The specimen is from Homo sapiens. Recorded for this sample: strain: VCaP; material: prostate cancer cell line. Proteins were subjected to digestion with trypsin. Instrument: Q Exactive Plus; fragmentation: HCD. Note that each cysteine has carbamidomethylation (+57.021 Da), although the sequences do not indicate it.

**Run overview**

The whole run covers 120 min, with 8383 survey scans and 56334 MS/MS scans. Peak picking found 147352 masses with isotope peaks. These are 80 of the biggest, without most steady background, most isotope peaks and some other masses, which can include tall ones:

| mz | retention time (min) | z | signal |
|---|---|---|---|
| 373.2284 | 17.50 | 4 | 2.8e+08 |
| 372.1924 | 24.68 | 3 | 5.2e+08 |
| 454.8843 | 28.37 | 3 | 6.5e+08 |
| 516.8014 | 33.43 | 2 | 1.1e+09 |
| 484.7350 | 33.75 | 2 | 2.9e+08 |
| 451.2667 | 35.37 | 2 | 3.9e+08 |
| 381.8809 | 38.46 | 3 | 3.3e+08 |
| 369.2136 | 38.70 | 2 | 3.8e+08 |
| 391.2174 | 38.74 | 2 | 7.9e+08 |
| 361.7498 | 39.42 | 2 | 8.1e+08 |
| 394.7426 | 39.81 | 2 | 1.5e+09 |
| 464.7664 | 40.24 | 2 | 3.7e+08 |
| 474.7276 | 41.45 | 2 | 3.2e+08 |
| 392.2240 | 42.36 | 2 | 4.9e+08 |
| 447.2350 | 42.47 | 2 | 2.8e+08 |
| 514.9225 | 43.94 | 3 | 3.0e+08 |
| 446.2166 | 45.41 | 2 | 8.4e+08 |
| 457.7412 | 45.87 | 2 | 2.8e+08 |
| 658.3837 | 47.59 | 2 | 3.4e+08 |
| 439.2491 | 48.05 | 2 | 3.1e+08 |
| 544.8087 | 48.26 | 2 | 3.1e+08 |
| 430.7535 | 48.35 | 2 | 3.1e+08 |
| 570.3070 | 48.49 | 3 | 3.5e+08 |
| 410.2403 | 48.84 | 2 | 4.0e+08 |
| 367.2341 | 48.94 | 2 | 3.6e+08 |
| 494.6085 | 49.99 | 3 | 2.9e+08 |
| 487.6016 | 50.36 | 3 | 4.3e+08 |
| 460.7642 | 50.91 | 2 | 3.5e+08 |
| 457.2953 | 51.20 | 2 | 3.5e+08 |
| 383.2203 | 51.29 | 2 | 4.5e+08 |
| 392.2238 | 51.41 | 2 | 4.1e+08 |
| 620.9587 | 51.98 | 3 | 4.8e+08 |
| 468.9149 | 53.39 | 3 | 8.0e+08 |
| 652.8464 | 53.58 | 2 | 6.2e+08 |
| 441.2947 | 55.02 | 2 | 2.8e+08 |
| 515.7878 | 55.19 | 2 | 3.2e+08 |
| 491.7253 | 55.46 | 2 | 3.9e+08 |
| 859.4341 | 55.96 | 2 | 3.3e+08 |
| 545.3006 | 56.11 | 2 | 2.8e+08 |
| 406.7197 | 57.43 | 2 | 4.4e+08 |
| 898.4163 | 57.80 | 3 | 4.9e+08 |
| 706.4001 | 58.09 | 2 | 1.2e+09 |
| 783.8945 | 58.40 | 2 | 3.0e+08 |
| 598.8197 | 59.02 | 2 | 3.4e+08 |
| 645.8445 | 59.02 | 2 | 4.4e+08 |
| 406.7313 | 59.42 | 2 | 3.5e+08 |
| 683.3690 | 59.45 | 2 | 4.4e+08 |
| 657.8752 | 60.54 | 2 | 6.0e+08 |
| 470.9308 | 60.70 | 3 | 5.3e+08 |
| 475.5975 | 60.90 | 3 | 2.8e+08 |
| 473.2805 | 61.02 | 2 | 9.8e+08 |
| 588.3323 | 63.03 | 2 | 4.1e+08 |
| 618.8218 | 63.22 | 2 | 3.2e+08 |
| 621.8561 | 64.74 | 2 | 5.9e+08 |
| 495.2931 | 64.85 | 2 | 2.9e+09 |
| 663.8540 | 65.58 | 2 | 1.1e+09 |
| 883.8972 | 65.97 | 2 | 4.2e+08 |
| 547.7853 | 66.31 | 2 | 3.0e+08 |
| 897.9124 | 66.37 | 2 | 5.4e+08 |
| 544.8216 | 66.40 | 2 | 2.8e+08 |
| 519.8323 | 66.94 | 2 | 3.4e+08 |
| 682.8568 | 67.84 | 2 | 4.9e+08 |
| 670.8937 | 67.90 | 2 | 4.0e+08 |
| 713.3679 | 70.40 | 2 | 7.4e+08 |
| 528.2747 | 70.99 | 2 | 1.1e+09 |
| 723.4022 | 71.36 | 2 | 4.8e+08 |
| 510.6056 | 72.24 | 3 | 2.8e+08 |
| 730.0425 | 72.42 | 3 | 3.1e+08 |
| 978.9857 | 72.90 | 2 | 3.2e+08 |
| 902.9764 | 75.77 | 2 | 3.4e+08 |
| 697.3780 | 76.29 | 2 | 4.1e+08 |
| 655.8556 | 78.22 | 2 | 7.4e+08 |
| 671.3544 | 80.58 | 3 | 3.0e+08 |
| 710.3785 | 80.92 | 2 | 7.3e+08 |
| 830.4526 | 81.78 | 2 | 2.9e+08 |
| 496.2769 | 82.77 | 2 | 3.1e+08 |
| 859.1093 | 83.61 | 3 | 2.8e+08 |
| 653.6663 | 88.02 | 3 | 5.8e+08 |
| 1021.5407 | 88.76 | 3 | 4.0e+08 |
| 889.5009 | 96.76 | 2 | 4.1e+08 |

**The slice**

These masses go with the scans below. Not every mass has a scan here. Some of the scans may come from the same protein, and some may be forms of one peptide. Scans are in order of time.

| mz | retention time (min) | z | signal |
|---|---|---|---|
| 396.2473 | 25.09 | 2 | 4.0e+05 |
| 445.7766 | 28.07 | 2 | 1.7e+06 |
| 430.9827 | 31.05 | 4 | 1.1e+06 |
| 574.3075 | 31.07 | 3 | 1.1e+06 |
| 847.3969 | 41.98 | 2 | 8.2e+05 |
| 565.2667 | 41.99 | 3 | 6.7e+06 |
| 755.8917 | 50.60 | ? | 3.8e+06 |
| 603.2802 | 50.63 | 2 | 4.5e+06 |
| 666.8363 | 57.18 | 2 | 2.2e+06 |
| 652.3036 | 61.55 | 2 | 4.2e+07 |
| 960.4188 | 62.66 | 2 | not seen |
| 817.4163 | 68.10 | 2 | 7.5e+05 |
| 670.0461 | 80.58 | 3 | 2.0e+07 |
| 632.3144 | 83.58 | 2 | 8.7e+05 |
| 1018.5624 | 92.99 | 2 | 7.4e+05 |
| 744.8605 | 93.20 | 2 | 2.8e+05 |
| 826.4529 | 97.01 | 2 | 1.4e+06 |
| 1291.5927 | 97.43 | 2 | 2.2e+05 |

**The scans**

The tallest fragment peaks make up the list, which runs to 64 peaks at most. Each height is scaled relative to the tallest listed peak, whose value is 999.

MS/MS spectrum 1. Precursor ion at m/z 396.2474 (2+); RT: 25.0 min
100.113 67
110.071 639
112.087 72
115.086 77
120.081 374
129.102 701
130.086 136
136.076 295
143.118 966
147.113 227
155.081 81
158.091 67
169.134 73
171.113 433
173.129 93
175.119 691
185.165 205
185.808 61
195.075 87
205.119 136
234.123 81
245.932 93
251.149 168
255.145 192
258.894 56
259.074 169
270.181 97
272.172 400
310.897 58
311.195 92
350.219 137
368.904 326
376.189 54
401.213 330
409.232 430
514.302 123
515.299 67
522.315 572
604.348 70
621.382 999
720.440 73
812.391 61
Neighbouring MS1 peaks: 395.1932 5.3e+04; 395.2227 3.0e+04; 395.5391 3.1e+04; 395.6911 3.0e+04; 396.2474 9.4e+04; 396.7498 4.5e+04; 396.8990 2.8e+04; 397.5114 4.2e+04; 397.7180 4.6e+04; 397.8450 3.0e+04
Sequences that fit:
1) AVVLHPR - 99%
From: Pleiotropic regulator 1 (PLRG1, O43660)
Fragment annotation: y1 175.119, y2 272.172, y3 409.232, y4 522.315, y5 621.382, y5(2+) 311.195, b2 171.113, b3 270.181, y1-17 158.091, y2-17 255.145, a2 143.118, LH internal 251.149, VLH internal 350.219, immonium H 110.071, immonium R-17 112.087

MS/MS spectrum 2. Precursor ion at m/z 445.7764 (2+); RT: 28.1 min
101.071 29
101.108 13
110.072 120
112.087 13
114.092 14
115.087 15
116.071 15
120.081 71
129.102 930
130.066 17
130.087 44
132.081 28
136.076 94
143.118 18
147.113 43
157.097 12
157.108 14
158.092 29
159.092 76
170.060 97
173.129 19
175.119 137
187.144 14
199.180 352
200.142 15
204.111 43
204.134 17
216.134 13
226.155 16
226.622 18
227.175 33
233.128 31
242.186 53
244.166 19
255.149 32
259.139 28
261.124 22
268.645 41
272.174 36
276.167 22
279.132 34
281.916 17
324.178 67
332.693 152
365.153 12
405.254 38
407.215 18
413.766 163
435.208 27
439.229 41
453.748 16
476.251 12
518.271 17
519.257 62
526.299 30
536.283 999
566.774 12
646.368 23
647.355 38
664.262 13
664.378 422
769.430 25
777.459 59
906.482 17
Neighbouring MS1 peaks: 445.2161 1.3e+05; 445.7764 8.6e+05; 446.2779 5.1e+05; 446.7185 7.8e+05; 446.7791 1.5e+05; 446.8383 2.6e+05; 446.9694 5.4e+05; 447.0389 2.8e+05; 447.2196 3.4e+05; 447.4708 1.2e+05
Sequences that fit:
1) LIKPYTR - 99%
From: COP9 signalosome complex subunit 2 (COPS2, P61201)
Fragment annotation: y1 175.119, y2 276.167, y3 439.229, y4 536.283, y4(2+) 268.645, y5 664.378, y5(2+) 332.693, y6 777.459, b2 227.175, y1-18 157.108, y1-17 158.092, y2-17 259.139, y4-18 518.271, y4-17 519.257, y5-18 646.368, y5-17 647.355, y5-17(2+) 324.178, a2 199.180, KP internal 226.155, PY-28 internal 233.128, IK internal 242.186, PY internal 261.124, immonium K 101.108, immonium R-17 112.087, immonium Y 136.076

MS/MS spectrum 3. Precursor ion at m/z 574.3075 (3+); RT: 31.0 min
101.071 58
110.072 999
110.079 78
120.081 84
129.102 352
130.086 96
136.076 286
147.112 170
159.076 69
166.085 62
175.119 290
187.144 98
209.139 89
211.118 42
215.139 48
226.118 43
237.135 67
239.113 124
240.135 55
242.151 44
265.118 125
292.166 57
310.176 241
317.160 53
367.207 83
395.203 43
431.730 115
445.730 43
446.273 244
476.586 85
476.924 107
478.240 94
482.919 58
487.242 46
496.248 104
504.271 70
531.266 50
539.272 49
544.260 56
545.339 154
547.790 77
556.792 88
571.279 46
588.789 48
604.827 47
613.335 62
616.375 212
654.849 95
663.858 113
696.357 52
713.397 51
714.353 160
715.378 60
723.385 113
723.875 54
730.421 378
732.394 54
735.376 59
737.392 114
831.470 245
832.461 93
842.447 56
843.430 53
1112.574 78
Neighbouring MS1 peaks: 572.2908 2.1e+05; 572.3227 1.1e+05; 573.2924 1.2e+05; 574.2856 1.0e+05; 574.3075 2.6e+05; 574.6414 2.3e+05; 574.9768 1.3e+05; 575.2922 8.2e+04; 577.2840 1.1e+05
Sequences that fit:
1) ASVHTLSGHTNAVATVR - 99%
From: Pleiotropic regulator 1 (PLRG1, O43660)
Fragment annotation: y1 175.119, y4 446.273, y5 545.339, y6 616.375, y7 730.421, y8 831.470, y11 1112.574, y11(2+) 556.792, y12(2+) 613.335, y13(2+) 663.858, y14(2+) 732.394, b2 159.076, b4 395.203, b5 496.248, b7 696.357, b9(2+) 445.730, b12(2+) 588.789, y7-17 713.397, y10-18(2+) 504.271, y11-18(2+) 547.790, y12-17(2+) 604.827, y13-18(2+) 654.849, y14-18(2+) 723.385, y14-17(2+) 723.875, b3-18 240.135, b5-18 478.240, b8-18 735.376, b10-18(2+) 487.242, b11-18(2+) 544.260, a4 367.207, TL-28 internal 187.144, VH-28 internal 209.139, HT-28 internal 211.118, TL internal 215.139, VH internal 237.135, HT internal 239.113, AVA internal 242.151, immonium H 110.072

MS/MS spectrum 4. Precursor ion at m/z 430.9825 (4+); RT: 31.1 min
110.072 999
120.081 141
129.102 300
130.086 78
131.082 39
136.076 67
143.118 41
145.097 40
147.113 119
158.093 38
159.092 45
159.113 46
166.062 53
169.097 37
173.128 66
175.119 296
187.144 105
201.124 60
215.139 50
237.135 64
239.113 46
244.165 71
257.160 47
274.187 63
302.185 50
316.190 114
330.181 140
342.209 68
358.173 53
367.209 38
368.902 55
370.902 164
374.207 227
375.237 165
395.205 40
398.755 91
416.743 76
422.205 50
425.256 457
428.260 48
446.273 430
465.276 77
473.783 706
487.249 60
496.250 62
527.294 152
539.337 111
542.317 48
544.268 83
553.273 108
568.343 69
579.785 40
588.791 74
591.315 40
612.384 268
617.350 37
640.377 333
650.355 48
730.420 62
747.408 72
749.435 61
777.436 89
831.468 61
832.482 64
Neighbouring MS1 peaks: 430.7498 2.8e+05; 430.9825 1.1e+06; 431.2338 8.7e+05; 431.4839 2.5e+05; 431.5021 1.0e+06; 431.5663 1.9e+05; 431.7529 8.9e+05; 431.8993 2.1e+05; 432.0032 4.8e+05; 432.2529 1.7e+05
The same neutral mass as scan 3, at another charge and at about the same time. The peaks in common include that scan's b4, b5, b12(2+), y1, y4, y7 and y8.
Sequences that fit:
1) ASVHTLSGHTNAVATVR - 99%
From: Pleiotropic regulator 1 (PLRG1, O43660)
Fragment annotation: y1 175.119, y2 274.187, y3 375.237, y4 446.273, y7 730.420, y8 831.468, b4 395.205, b5 496.250, b11(2+) 553.273, b12(2+) 588.791, y1-17 158.093, y2-17 257.160, y4-18 428.260, b10-18(2+) 487.249, b11-18(2+) 544.268, b12-18(2+) 579.785, a2 131.082, a4 367.209, immonium H 110.072

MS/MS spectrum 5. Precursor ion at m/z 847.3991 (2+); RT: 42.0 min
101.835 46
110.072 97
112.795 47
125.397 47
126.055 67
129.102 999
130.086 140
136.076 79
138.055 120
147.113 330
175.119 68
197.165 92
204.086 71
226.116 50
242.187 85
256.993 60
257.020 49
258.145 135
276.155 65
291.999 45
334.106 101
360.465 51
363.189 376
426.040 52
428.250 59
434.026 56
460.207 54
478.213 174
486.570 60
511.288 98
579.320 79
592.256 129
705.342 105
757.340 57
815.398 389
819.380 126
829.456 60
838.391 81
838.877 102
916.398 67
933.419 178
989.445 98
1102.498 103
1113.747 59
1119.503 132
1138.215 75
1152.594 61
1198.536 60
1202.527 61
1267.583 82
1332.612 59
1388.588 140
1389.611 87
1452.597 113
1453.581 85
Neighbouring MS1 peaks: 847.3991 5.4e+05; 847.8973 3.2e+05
Sequences that fit:
1) KLGEM(+15.99)WNNLNDSEK - 99%
From: High mobility group protein B3 (HMGB3, O15347)
Fragment annotation: y1 147.113, y2 276.155, y3 363.189, y4 478.213, y5 592.256, y6 705.342, y7 819.380, y8 933.419, y9 1119.503, y12 1452.597, b2 242.187, b4 428.250, b8 989.445, y1-18 129.102, y1-17 130.086, y2-18 258.145, y4-18 460.207, y8-17 916.398, b5-64 511.288, parent-64(2+) 815.398, parent-18(2+) 838.391, parent-17(2+) 838.877, GEM(+15.99) internal 334.106

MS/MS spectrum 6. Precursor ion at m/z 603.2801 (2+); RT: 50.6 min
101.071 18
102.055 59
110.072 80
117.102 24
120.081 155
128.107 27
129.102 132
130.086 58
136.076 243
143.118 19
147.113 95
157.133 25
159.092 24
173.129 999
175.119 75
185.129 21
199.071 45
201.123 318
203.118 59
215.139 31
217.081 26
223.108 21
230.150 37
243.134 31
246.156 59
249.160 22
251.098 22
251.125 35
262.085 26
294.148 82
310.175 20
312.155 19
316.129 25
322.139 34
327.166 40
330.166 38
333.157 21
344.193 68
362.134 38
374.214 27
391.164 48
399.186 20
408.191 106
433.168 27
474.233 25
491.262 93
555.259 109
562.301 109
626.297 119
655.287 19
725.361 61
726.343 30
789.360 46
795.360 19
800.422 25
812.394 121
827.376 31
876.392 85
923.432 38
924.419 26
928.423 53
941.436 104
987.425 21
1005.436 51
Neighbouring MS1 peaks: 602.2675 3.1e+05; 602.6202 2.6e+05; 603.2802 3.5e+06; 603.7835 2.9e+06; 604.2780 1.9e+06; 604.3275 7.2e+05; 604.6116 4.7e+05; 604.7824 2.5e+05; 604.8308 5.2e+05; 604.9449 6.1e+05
Sequences that fit:
1) SLESYAFNM(+15.99)K - 99%
From: Heat shock cognate 71 kDa protein (HSPA8, P11142)
Fragment annotation: y1 147.113, y2 294.148, y3 408.191, y4 555.259, y5 626.297, y6 789.360, y7 876.392, y8 1005.436, b2 201.123, b3 330.166, y1-18 129.102, y1-17 130.086, y2-64 230.150, y3-64 344.193, y3-17 391.164, y4-64 491.262, y5-64 562.301, y6-64 725.361, y7-64 812.394, y8-64 941.436, y8-18 987.425, b3-18 312.155, b4-18 399.186, a2 173.129, ES-18 internal 199.071, LE-28 internal 215.139, ES internal 217.081, LE internal 243.134, NM(+15.99) internal 262.085, SYA internal 322.139, AFN internal 333.157, immonium E 102.055, immonium F 120.081, immonium Y 136.076

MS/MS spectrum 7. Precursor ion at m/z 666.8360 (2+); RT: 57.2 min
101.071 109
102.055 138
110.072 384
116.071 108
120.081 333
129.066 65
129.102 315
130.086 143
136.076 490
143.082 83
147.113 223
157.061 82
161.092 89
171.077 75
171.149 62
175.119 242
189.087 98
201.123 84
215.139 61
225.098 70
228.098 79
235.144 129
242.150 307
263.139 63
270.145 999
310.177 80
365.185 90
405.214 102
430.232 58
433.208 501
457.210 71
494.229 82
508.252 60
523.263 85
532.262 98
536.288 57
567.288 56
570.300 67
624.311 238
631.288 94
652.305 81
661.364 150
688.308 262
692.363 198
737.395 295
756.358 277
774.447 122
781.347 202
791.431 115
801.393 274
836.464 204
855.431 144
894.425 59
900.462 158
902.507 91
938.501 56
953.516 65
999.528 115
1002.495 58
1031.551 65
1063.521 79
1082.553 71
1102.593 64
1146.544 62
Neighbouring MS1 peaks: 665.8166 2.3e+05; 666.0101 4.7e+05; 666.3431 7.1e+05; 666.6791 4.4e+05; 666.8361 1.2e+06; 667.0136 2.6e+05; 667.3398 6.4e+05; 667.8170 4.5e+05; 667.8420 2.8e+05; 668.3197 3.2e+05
Sequences that fit:
1) (+27.99)-QLYVLGHEAM(+15.99)K - 90%
From: Ubiquitin-like modifier-activating enzyme 1 (UBA1, P22314)
Fragment annotation: y1 147.113, y3 365.185, y4 494.229, y5 631.288, y6 688.308, y7 801.393, y8 900.462, y9 1063.521, y9(2+) 532.262, b1 157.061, b2 270.145, b3 433.208, y1-18 129.102, y1-17 130.086, y4-64 430.232, y5-64 567.288, y6-64 624.311, y7-64 737.395, y8-64 836.464, y9-64 999.528, y9-18(2+) 523.263, a1 129.066, a2 242.150, a3 405.214, YV-28 internal 235.144, YV internal 263.139, immonium Q 101.071, immonium E 102.055, immonium H 110.072, immonium Y 136.076

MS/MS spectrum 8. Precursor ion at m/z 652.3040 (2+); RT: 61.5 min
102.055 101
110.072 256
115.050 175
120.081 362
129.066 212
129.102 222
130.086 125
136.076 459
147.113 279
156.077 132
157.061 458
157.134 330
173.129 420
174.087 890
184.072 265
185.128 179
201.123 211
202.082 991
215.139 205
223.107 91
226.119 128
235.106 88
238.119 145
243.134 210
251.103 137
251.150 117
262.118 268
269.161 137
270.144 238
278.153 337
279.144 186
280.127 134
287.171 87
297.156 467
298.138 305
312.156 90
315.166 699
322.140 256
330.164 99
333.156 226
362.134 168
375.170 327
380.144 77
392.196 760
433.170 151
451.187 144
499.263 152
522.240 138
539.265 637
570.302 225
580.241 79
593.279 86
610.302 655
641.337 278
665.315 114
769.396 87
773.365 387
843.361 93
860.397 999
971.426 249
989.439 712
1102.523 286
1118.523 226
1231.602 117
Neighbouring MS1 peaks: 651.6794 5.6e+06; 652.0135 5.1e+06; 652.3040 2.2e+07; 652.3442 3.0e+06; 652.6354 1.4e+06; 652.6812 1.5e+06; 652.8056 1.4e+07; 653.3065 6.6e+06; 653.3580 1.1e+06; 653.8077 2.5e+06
Sequences that fit:
1) NSLESYAFNMK - 99%
From: Heat shock cognate 71 kDa protein (HSPA8, P11142)
Fragment annotation: y1 147.113, y2 278.153, y3 392.196, y4 539.265, y5 610.302, y6 773.365, y7 860.397, y8 989.439, y9 1102.523, b2 202.082, b3 315.166, y1-18 129.102, y1-17 130.086, y3-17 375.170, y4-17 522.240, y5-17 593.279, y8-18 971.426, b2-18 184.072, b3-18 297.156, b3-17 298.138, a2 174.087, a3 287.171, SL-28 internal 173.129, SL internal 201.123, LE-28 internal 215.139, SY-28 internal 223.107, YA internal 235.106, LE internal 243.134, SY internal 251.103, FN internal 262.118, SLE-18 internal 312.156, SYA internal 322.140, SLE internal 330.164, AFN internal 333.156, ESY-18 internal 362.134, ESY internal 380.144, immonium E 102.055, immonium F 120.081, immonium Y 136.076

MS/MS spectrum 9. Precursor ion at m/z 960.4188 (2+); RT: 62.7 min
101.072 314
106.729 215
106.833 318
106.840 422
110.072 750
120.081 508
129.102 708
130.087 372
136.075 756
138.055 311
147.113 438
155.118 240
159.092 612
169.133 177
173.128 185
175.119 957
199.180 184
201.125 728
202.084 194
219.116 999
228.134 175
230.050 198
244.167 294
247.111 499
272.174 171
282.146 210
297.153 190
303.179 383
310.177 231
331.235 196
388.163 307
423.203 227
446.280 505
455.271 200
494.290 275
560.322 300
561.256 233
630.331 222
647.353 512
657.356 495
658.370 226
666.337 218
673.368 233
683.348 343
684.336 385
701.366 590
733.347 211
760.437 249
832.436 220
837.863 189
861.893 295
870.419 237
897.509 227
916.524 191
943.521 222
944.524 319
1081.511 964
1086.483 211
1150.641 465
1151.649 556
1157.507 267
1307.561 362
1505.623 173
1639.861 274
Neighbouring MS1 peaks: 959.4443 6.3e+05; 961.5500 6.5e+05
Sequences that fit:
1) M(+15.99)VWDSQASEHFFEYK - 99%
From: Chitinase domain-containing protein 1 (CHID1, Q9BWS9)
Fragment annotation: y1 147.113, y2 310.177, y5 733.347, y6 870.419, y8 1086.483, y9 1157.507, b2 247.111, y1-18 129.102, y1-17 130.087, a2 219.116, immonium Q 101.072, immonium H 110.072, immonium F 120.081, immonium Y 136.075, immonium W 159.092

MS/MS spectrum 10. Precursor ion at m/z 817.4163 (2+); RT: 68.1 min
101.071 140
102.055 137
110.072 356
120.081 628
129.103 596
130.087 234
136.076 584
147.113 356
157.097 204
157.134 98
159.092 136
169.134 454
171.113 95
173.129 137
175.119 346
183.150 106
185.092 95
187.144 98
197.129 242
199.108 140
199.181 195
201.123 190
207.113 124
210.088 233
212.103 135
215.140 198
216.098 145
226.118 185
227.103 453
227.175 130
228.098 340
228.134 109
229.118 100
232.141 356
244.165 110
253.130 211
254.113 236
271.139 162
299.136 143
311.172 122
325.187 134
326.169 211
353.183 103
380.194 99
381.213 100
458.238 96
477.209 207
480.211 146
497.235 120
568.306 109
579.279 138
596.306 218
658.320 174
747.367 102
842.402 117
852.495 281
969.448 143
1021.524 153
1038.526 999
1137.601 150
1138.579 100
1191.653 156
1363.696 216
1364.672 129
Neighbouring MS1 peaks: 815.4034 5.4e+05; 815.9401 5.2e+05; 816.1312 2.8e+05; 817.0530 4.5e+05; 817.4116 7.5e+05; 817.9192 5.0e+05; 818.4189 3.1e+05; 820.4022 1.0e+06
Sequences that fit:
1) (+27.99)-KNPEVPVNFAEFSK - 80%
2) K(+27.99)NPEVPVNFAEFSK - 5%
Same sequence; the site is what is uncertain.
From: High mobility group protein B3 (HMGB3, O15347)
Fragment annotation (best match): y1 147.113, y3 381.213, y7 842.402, y9 1038.526, y10 1137.601, y12 1363.696, b1 157.097, b2 271.139, b4 497.235, b5 596.306, y1-17 130.087, b2-18 253.130, b2-17 254.113, b4-17 480.211, b5-17 579.279, a1 129.103, a5 568.306, PVN internal 311.172, PEV internal 326.169, PVNF internal 458.238, PVNFAE internal 658.320, immonium E 102.055, immonium F 120.081

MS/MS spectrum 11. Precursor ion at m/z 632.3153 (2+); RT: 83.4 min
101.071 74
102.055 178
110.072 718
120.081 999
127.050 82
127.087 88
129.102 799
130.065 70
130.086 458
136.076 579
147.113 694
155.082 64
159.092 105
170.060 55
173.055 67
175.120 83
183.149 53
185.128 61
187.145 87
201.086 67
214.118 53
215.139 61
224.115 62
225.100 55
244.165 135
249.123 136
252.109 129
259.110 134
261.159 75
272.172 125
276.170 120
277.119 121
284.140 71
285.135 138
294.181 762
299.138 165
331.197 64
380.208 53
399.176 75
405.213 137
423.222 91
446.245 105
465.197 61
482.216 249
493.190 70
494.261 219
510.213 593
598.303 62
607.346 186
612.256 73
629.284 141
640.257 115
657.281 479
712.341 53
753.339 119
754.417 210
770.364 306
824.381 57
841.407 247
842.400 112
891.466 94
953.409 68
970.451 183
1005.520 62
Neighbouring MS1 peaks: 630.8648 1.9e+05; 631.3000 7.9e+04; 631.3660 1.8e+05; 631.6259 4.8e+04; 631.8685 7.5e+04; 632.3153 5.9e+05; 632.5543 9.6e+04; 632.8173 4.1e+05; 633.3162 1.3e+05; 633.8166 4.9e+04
Sequences that fit:
1) (+27.99)-MVNHFIAEFK - 85%
From: Heat shock cognate 71 kDa protein (HSPA8, P11142)
Fragment annotation: y1 147.113, y2 294.181, y3 423.222, y4 494.261, y5 607.346, y6 754.417, y7 891.466, y7(2+) 446.245, y8 1005.520, b2 259.110, b4 510.213, b5 657.281, b6 770.364, b7 841.407, b8 970.451, y1-18 129.102, y1-17 130.086, y2-18 276.170, y3-18 405.213, b4-17 493.190, b5-17 640.257, b6-17 753.339, b7-17 824.381, b8-17 953.409, a4 482.216, a5 629.284, IA internal 185.128, AE internal 201.086, VN internal 214.118, NH-28 internal 224.115, EF-28 internal 249.123, NH internal 252.109, FI internal 261.159, EF internal 277.119, HF internal 285.135, NHF internal 399.176, immonium E 102.055, immonium H 110.072, immonium F 120.081

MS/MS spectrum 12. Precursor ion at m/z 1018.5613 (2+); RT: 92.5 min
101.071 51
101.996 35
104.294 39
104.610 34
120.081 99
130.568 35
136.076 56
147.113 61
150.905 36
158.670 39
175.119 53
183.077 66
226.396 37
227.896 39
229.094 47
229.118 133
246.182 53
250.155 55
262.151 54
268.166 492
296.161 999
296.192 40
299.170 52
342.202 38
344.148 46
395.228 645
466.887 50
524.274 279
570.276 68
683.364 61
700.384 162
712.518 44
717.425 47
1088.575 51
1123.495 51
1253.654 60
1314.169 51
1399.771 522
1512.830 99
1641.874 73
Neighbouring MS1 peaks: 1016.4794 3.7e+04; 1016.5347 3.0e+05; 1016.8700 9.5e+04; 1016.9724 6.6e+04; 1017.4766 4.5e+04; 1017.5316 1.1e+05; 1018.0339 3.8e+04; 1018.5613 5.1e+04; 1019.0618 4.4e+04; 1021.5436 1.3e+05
Sequences that fit:
1) (+27.99)-PGIVELPTLEELKVDEVK - 90%
From: NADH dehydrogenase [ubiquinone] 1 alpha subcomplex subunit 8 (NDUFA8, P51970)
Fragment annotation: y1 147.113, y2 246.182, y6 717.425, y9 1088.575, y12 1399.771, y12(2+) 700.384, y13 1512.830, y14 1641.874, b2 183.077, b3 296.161, b4 395.228, b5 524.274, a3 268.166, VE internal 229.118, IVE internal 342.202, VDE internal 344.148, PTLEE internal 570.276, PTLEEL internal 683.364

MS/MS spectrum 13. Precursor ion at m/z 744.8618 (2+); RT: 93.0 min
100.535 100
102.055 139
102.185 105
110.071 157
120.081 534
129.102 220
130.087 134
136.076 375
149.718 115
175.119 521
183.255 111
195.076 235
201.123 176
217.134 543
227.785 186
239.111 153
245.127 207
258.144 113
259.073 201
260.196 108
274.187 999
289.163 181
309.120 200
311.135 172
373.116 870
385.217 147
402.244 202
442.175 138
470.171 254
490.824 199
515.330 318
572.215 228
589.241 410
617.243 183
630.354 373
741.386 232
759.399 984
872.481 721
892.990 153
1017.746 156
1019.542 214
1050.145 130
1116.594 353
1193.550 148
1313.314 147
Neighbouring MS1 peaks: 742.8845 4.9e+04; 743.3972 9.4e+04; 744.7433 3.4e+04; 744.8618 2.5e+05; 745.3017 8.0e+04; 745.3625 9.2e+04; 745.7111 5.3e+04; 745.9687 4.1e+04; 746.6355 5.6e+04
Sequences that fit:
1) (-17.03)-QM(+15.99)NPFIEDILNR - 99%
From: Exportin-T (XPOT, O43592)
Fragment annotation: y1 175.119, y2 289.163, y3 402.244, y4 515.330, y5 630.354, y6 759.399, y7 872.481, y8 1019.542, y9 1116.594, b2 259.073, b3 373.116, b4 470.171, b5 617.243, y3-17 385.217, y6-18 741.386, b2-64 195.076, b3-64 309.120, a4 442.175, a5 589.241, PF-28 internal 217.134, PF internal 245.127, immonium E 102.055, immonium F 120.081

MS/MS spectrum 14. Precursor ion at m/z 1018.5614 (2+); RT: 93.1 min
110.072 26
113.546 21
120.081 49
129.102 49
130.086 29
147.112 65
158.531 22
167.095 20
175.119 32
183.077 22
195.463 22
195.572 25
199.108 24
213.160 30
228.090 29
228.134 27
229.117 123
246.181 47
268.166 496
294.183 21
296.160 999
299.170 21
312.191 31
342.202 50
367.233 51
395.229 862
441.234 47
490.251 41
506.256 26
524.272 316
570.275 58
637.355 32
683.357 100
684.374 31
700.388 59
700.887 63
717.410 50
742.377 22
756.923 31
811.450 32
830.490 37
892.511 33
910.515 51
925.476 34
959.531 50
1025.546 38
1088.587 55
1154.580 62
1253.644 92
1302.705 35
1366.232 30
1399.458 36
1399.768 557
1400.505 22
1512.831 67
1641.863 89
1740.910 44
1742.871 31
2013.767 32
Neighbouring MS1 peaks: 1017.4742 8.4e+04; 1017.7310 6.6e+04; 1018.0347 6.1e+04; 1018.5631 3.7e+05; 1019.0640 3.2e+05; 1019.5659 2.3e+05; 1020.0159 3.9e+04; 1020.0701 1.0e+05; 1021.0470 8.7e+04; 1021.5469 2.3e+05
The same precursor as scan 12. Recurring here: that scan's b5, y1, y2, y6, y9, y12, y12(2+) and y13.
Sequences that fit:
1) (+27.99)-PGIVELPTLEELKVDEVK - 90%
From: NADH dehydrogenase [ubiquinone] 1 alpha subcomplex subunit 8 (NDUFA8, P51970)
Fragment annotation: y1 147.112, y2 246.181, y4 490.251, y6 717.410, y7 830.490, y8 959.531, y9 1088.587, y11 1302.705, y12 1399.768, y12(2+) 700.388, y13 1512.831, y13(2+) 756.923, b2 183.077, b3 296.160, b4 395.229, b5 524.272, b6 637.355, y1-18 129.102, y1-17 130.086, b5-18 506.256, a3 268.166, a4 367.233, PT internal 199.108, IV internal 213.160, VE internal 229.117, LPT-18 internal 294.183, LPT internal 312.191, IVE internal 342.202, ELPT internal 441.234, PTLEE internal 570.275, PTLEEL internal 683.357, y12(2+) M+1 700.887

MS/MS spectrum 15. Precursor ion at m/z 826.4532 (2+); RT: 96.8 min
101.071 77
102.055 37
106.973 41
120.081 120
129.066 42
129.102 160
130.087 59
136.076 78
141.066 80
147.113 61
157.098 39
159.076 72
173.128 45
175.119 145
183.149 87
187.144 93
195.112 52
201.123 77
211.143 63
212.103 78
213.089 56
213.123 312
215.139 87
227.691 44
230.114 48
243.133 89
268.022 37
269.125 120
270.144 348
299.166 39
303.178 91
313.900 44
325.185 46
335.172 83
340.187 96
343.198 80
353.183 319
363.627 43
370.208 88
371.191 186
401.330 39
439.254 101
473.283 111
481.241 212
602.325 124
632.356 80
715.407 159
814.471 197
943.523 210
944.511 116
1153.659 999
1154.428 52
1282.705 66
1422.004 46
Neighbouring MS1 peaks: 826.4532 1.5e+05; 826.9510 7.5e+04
Sequences that fit:
1) (+27.99)-LAGTQPLEVLEAVQR - 90%
From: Ubiquitin-like modifier-activating enzyme 1 (UBA1, P22314)
Fragment annotation: y1 175.119, y2 303.178, y4 473.283, y5 602.325, y6 715.407, y7 814.471, y8 943.523, y10 1153.659, b2 213.123, b3 270.144, b4 371.191, y11-18(2+) 632.356, b2-18 195.112, b4-18 353.183, b5-18 481.241, a4 343.198, AG internal 129.066, GT-18 internal 141.066, GT internal 159.076, PL-28 internal 183.149, PL internal 211.143, TQ-18 internal 212.103, LE-28 internal 215.139, TQ internal 230.114, LE internal 243.133, PLE internal 340.187, PLEV internal 439.254, immonium Q 101.071, immonium E 102.055

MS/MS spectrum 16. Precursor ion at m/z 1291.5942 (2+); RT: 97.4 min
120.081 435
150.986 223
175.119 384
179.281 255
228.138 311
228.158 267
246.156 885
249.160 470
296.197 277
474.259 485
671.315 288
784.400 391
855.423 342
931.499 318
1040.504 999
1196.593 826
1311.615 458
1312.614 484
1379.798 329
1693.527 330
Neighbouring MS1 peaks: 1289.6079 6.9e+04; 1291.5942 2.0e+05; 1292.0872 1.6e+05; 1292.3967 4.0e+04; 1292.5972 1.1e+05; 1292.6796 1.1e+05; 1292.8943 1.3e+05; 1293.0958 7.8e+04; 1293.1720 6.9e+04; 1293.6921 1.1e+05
Sequences that fit:
1) IYDDDFFQNLDGVANALD(-18.01)NVDAR - 20%
2) IYDDDFFQNLDGVANALDNVD(-18.01)AR - 20%
Same sequence; the site is what is uncertain.
From: Ubiquitin-like modifier-activating enzyme 1 (UBA1, P22314), if the peptide is right
Fragment annotation (best match): y1 175.119, y2 246.156, y6 671.315, y7 784.400, y8 855.423, y10 1040.504, y12 1196.593, y13 1311.615, a2 249.160, immonium F 120.081, y13 M+1 1312.614

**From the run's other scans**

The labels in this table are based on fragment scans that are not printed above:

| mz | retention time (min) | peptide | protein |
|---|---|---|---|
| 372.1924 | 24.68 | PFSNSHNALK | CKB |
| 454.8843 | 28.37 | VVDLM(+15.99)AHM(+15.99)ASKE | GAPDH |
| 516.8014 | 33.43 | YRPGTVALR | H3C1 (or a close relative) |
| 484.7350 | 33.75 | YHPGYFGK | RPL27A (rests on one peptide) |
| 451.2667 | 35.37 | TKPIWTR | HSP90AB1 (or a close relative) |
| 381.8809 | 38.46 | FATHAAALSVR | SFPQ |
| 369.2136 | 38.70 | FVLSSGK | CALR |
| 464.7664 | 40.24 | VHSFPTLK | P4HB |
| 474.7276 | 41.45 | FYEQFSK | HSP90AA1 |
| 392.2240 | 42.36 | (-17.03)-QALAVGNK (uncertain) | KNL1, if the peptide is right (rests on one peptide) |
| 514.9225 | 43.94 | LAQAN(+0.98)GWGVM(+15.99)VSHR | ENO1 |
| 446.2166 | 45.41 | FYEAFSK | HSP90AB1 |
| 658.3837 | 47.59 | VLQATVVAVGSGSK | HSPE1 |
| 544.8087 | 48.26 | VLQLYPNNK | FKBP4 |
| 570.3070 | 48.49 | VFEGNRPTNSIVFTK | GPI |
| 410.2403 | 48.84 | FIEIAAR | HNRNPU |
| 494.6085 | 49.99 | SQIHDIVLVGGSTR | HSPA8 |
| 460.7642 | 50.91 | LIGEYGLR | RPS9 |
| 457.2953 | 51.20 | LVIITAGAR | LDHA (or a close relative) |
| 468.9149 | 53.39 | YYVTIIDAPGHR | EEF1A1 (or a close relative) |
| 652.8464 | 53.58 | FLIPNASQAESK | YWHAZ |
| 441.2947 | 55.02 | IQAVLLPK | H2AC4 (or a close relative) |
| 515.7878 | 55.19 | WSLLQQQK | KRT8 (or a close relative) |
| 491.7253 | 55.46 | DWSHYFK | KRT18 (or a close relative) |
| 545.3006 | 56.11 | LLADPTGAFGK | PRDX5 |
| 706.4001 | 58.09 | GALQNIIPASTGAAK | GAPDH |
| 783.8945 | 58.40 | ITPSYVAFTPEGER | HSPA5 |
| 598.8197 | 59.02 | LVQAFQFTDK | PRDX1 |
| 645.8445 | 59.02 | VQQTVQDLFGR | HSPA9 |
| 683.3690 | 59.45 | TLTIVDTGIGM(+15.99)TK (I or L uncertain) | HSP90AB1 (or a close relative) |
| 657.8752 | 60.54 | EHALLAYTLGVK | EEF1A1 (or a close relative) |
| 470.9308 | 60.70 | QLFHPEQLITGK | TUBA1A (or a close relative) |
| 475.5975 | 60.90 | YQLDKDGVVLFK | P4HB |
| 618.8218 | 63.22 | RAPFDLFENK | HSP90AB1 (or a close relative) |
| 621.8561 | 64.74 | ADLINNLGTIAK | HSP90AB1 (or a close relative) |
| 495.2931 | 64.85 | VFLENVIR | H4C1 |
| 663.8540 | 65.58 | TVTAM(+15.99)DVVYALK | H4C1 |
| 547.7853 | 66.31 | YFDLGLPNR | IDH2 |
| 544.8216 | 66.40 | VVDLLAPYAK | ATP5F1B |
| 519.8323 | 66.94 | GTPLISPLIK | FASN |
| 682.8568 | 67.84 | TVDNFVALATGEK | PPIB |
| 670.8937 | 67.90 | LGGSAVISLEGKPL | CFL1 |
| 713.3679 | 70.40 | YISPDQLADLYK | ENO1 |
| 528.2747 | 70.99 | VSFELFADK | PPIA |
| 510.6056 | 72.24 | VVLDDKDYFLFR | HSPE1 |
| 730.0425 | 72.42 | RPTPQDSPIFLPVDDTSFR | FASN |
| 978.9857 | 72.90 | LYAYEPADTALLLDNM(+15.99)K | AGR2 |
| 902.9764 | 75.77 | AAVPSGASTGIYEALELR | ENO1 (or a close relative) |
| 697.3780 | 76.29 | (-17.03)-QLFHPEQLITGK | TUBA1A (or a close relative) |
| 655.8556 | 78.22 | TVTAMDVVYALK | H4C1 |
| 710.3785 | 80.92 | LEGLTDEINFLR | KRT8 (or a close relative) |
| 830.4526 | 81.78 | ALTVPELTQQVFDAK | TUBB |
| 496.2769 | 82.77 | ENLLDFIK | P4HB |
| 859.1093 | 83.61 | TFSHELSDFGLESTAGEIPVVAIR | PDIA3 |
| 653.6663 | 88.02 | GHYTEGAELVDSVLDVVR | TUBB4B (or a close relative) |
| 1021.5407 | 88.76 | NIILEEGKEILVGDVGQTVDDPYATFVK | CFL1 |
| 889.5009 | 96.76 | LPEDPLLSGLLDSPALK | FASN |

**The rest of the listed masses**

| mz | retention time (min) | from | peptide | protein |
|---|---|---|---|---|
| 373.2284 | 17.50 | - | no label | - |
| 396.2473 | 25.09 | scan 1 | AVVLHPR | PLRG1 |
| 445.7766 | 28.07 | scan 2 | LIKPYTR | COPS2 |
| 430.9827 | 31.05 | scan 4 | ASVHTLSGHTNAVATVR | PLRG1 |
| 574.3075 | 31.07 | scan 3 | ASVHTLSGHTNAVATVR | PLRG1 |
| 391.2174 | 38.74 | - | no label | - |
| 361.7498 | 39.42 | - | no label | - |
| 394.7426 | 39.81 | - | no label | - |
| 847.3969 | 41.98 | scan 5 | KLGEM(+15.99)WNNLNDSEK | HMGB3 |
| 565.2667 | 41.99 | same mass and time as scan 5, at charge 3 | KLGEM(+15.99)WNNLNDSEK | HMGB3 |
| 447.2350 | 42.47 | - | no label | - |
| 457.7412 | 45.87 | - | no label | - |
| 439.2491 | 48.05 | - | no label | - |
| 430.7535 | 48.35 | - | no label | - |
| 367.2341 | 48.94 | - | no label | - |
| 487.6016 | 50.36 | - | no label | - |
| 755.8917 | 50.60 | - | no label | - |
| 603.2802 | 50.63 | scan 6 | SLESYAFNM(+15.99)K | HSPA8 |
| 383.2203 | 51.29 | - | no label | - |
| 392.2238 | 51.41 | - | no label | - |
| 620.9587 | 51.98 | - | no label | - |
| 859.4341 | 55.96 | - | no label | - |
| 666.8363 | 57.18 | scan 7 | (+27.99)-QLYVLGHEAM(+15.99)K | UBA1 |
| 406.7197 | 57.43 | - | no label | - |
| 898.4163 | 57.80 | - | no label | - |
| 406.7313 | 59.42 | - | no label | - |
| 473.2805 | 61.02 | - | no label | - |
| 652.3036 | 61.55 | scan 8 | NSLESYAFNMK | HSPA8 |
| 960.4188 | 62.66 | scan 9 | M(+15.99)VWDSQASEHFFEYK | CHID1 |
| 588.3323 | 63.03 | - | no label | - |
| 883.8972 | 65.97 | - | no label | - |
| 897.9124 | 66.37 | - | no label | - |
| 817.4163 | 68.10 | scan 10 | (+27.99)-KNPEVPVNFAEFSK (site uncertain) | HMGB3 |
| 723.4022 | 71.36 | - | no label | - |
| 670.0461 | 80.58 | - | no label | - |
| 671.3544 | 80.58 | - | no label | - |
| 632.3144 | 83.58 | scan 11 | (+27.99)-MVNHFIAEFK | HSPA8 |
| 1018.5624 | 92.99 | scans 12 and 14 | (+27.99)-PGIVELPTLEELKVDEVK | NDUFA8 |
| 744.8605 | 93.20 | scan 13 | (-17.03)-QM(+15.99)NPFIEDILNR | XPOT |
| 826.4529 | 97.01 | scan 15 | (+27.99)-LAGTQPLEVLEAVQR | UBA1 |
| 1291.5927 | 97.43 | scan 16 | IYDDDFFQNLDGVANALD(-18.01)NVDAR (only a guess) | UBA1, if the peptide is right |

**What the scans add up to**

- Scans 1, 3 and 4: 2 peptides of Pleiotropic regulator 1 (PLRG1, O43660). These scans cover residues 321-337 and 377-383 of its 514 residues.
- Scans 5 and 10: 2 peptides of High mobility group protein B3 (HMGB3, O15347). These scans cover residues 30-43 and 126-139 of its 200 residues.
- Scans 6, 8 and 11: 3 peptides of Heat shock cognate 71 kDa protein (HSPA8, P11142). These scans cover residues 237-246 and 540-550 of its 646 residues.
- Scans 7 and 15: 2 peptides of Ubiquitin-like modifier-activating enzyme 1 (UBA1, P22314). These scans cover residues 58-68 and 679-693 of its 1058 residues. Scan 16 may belong here too.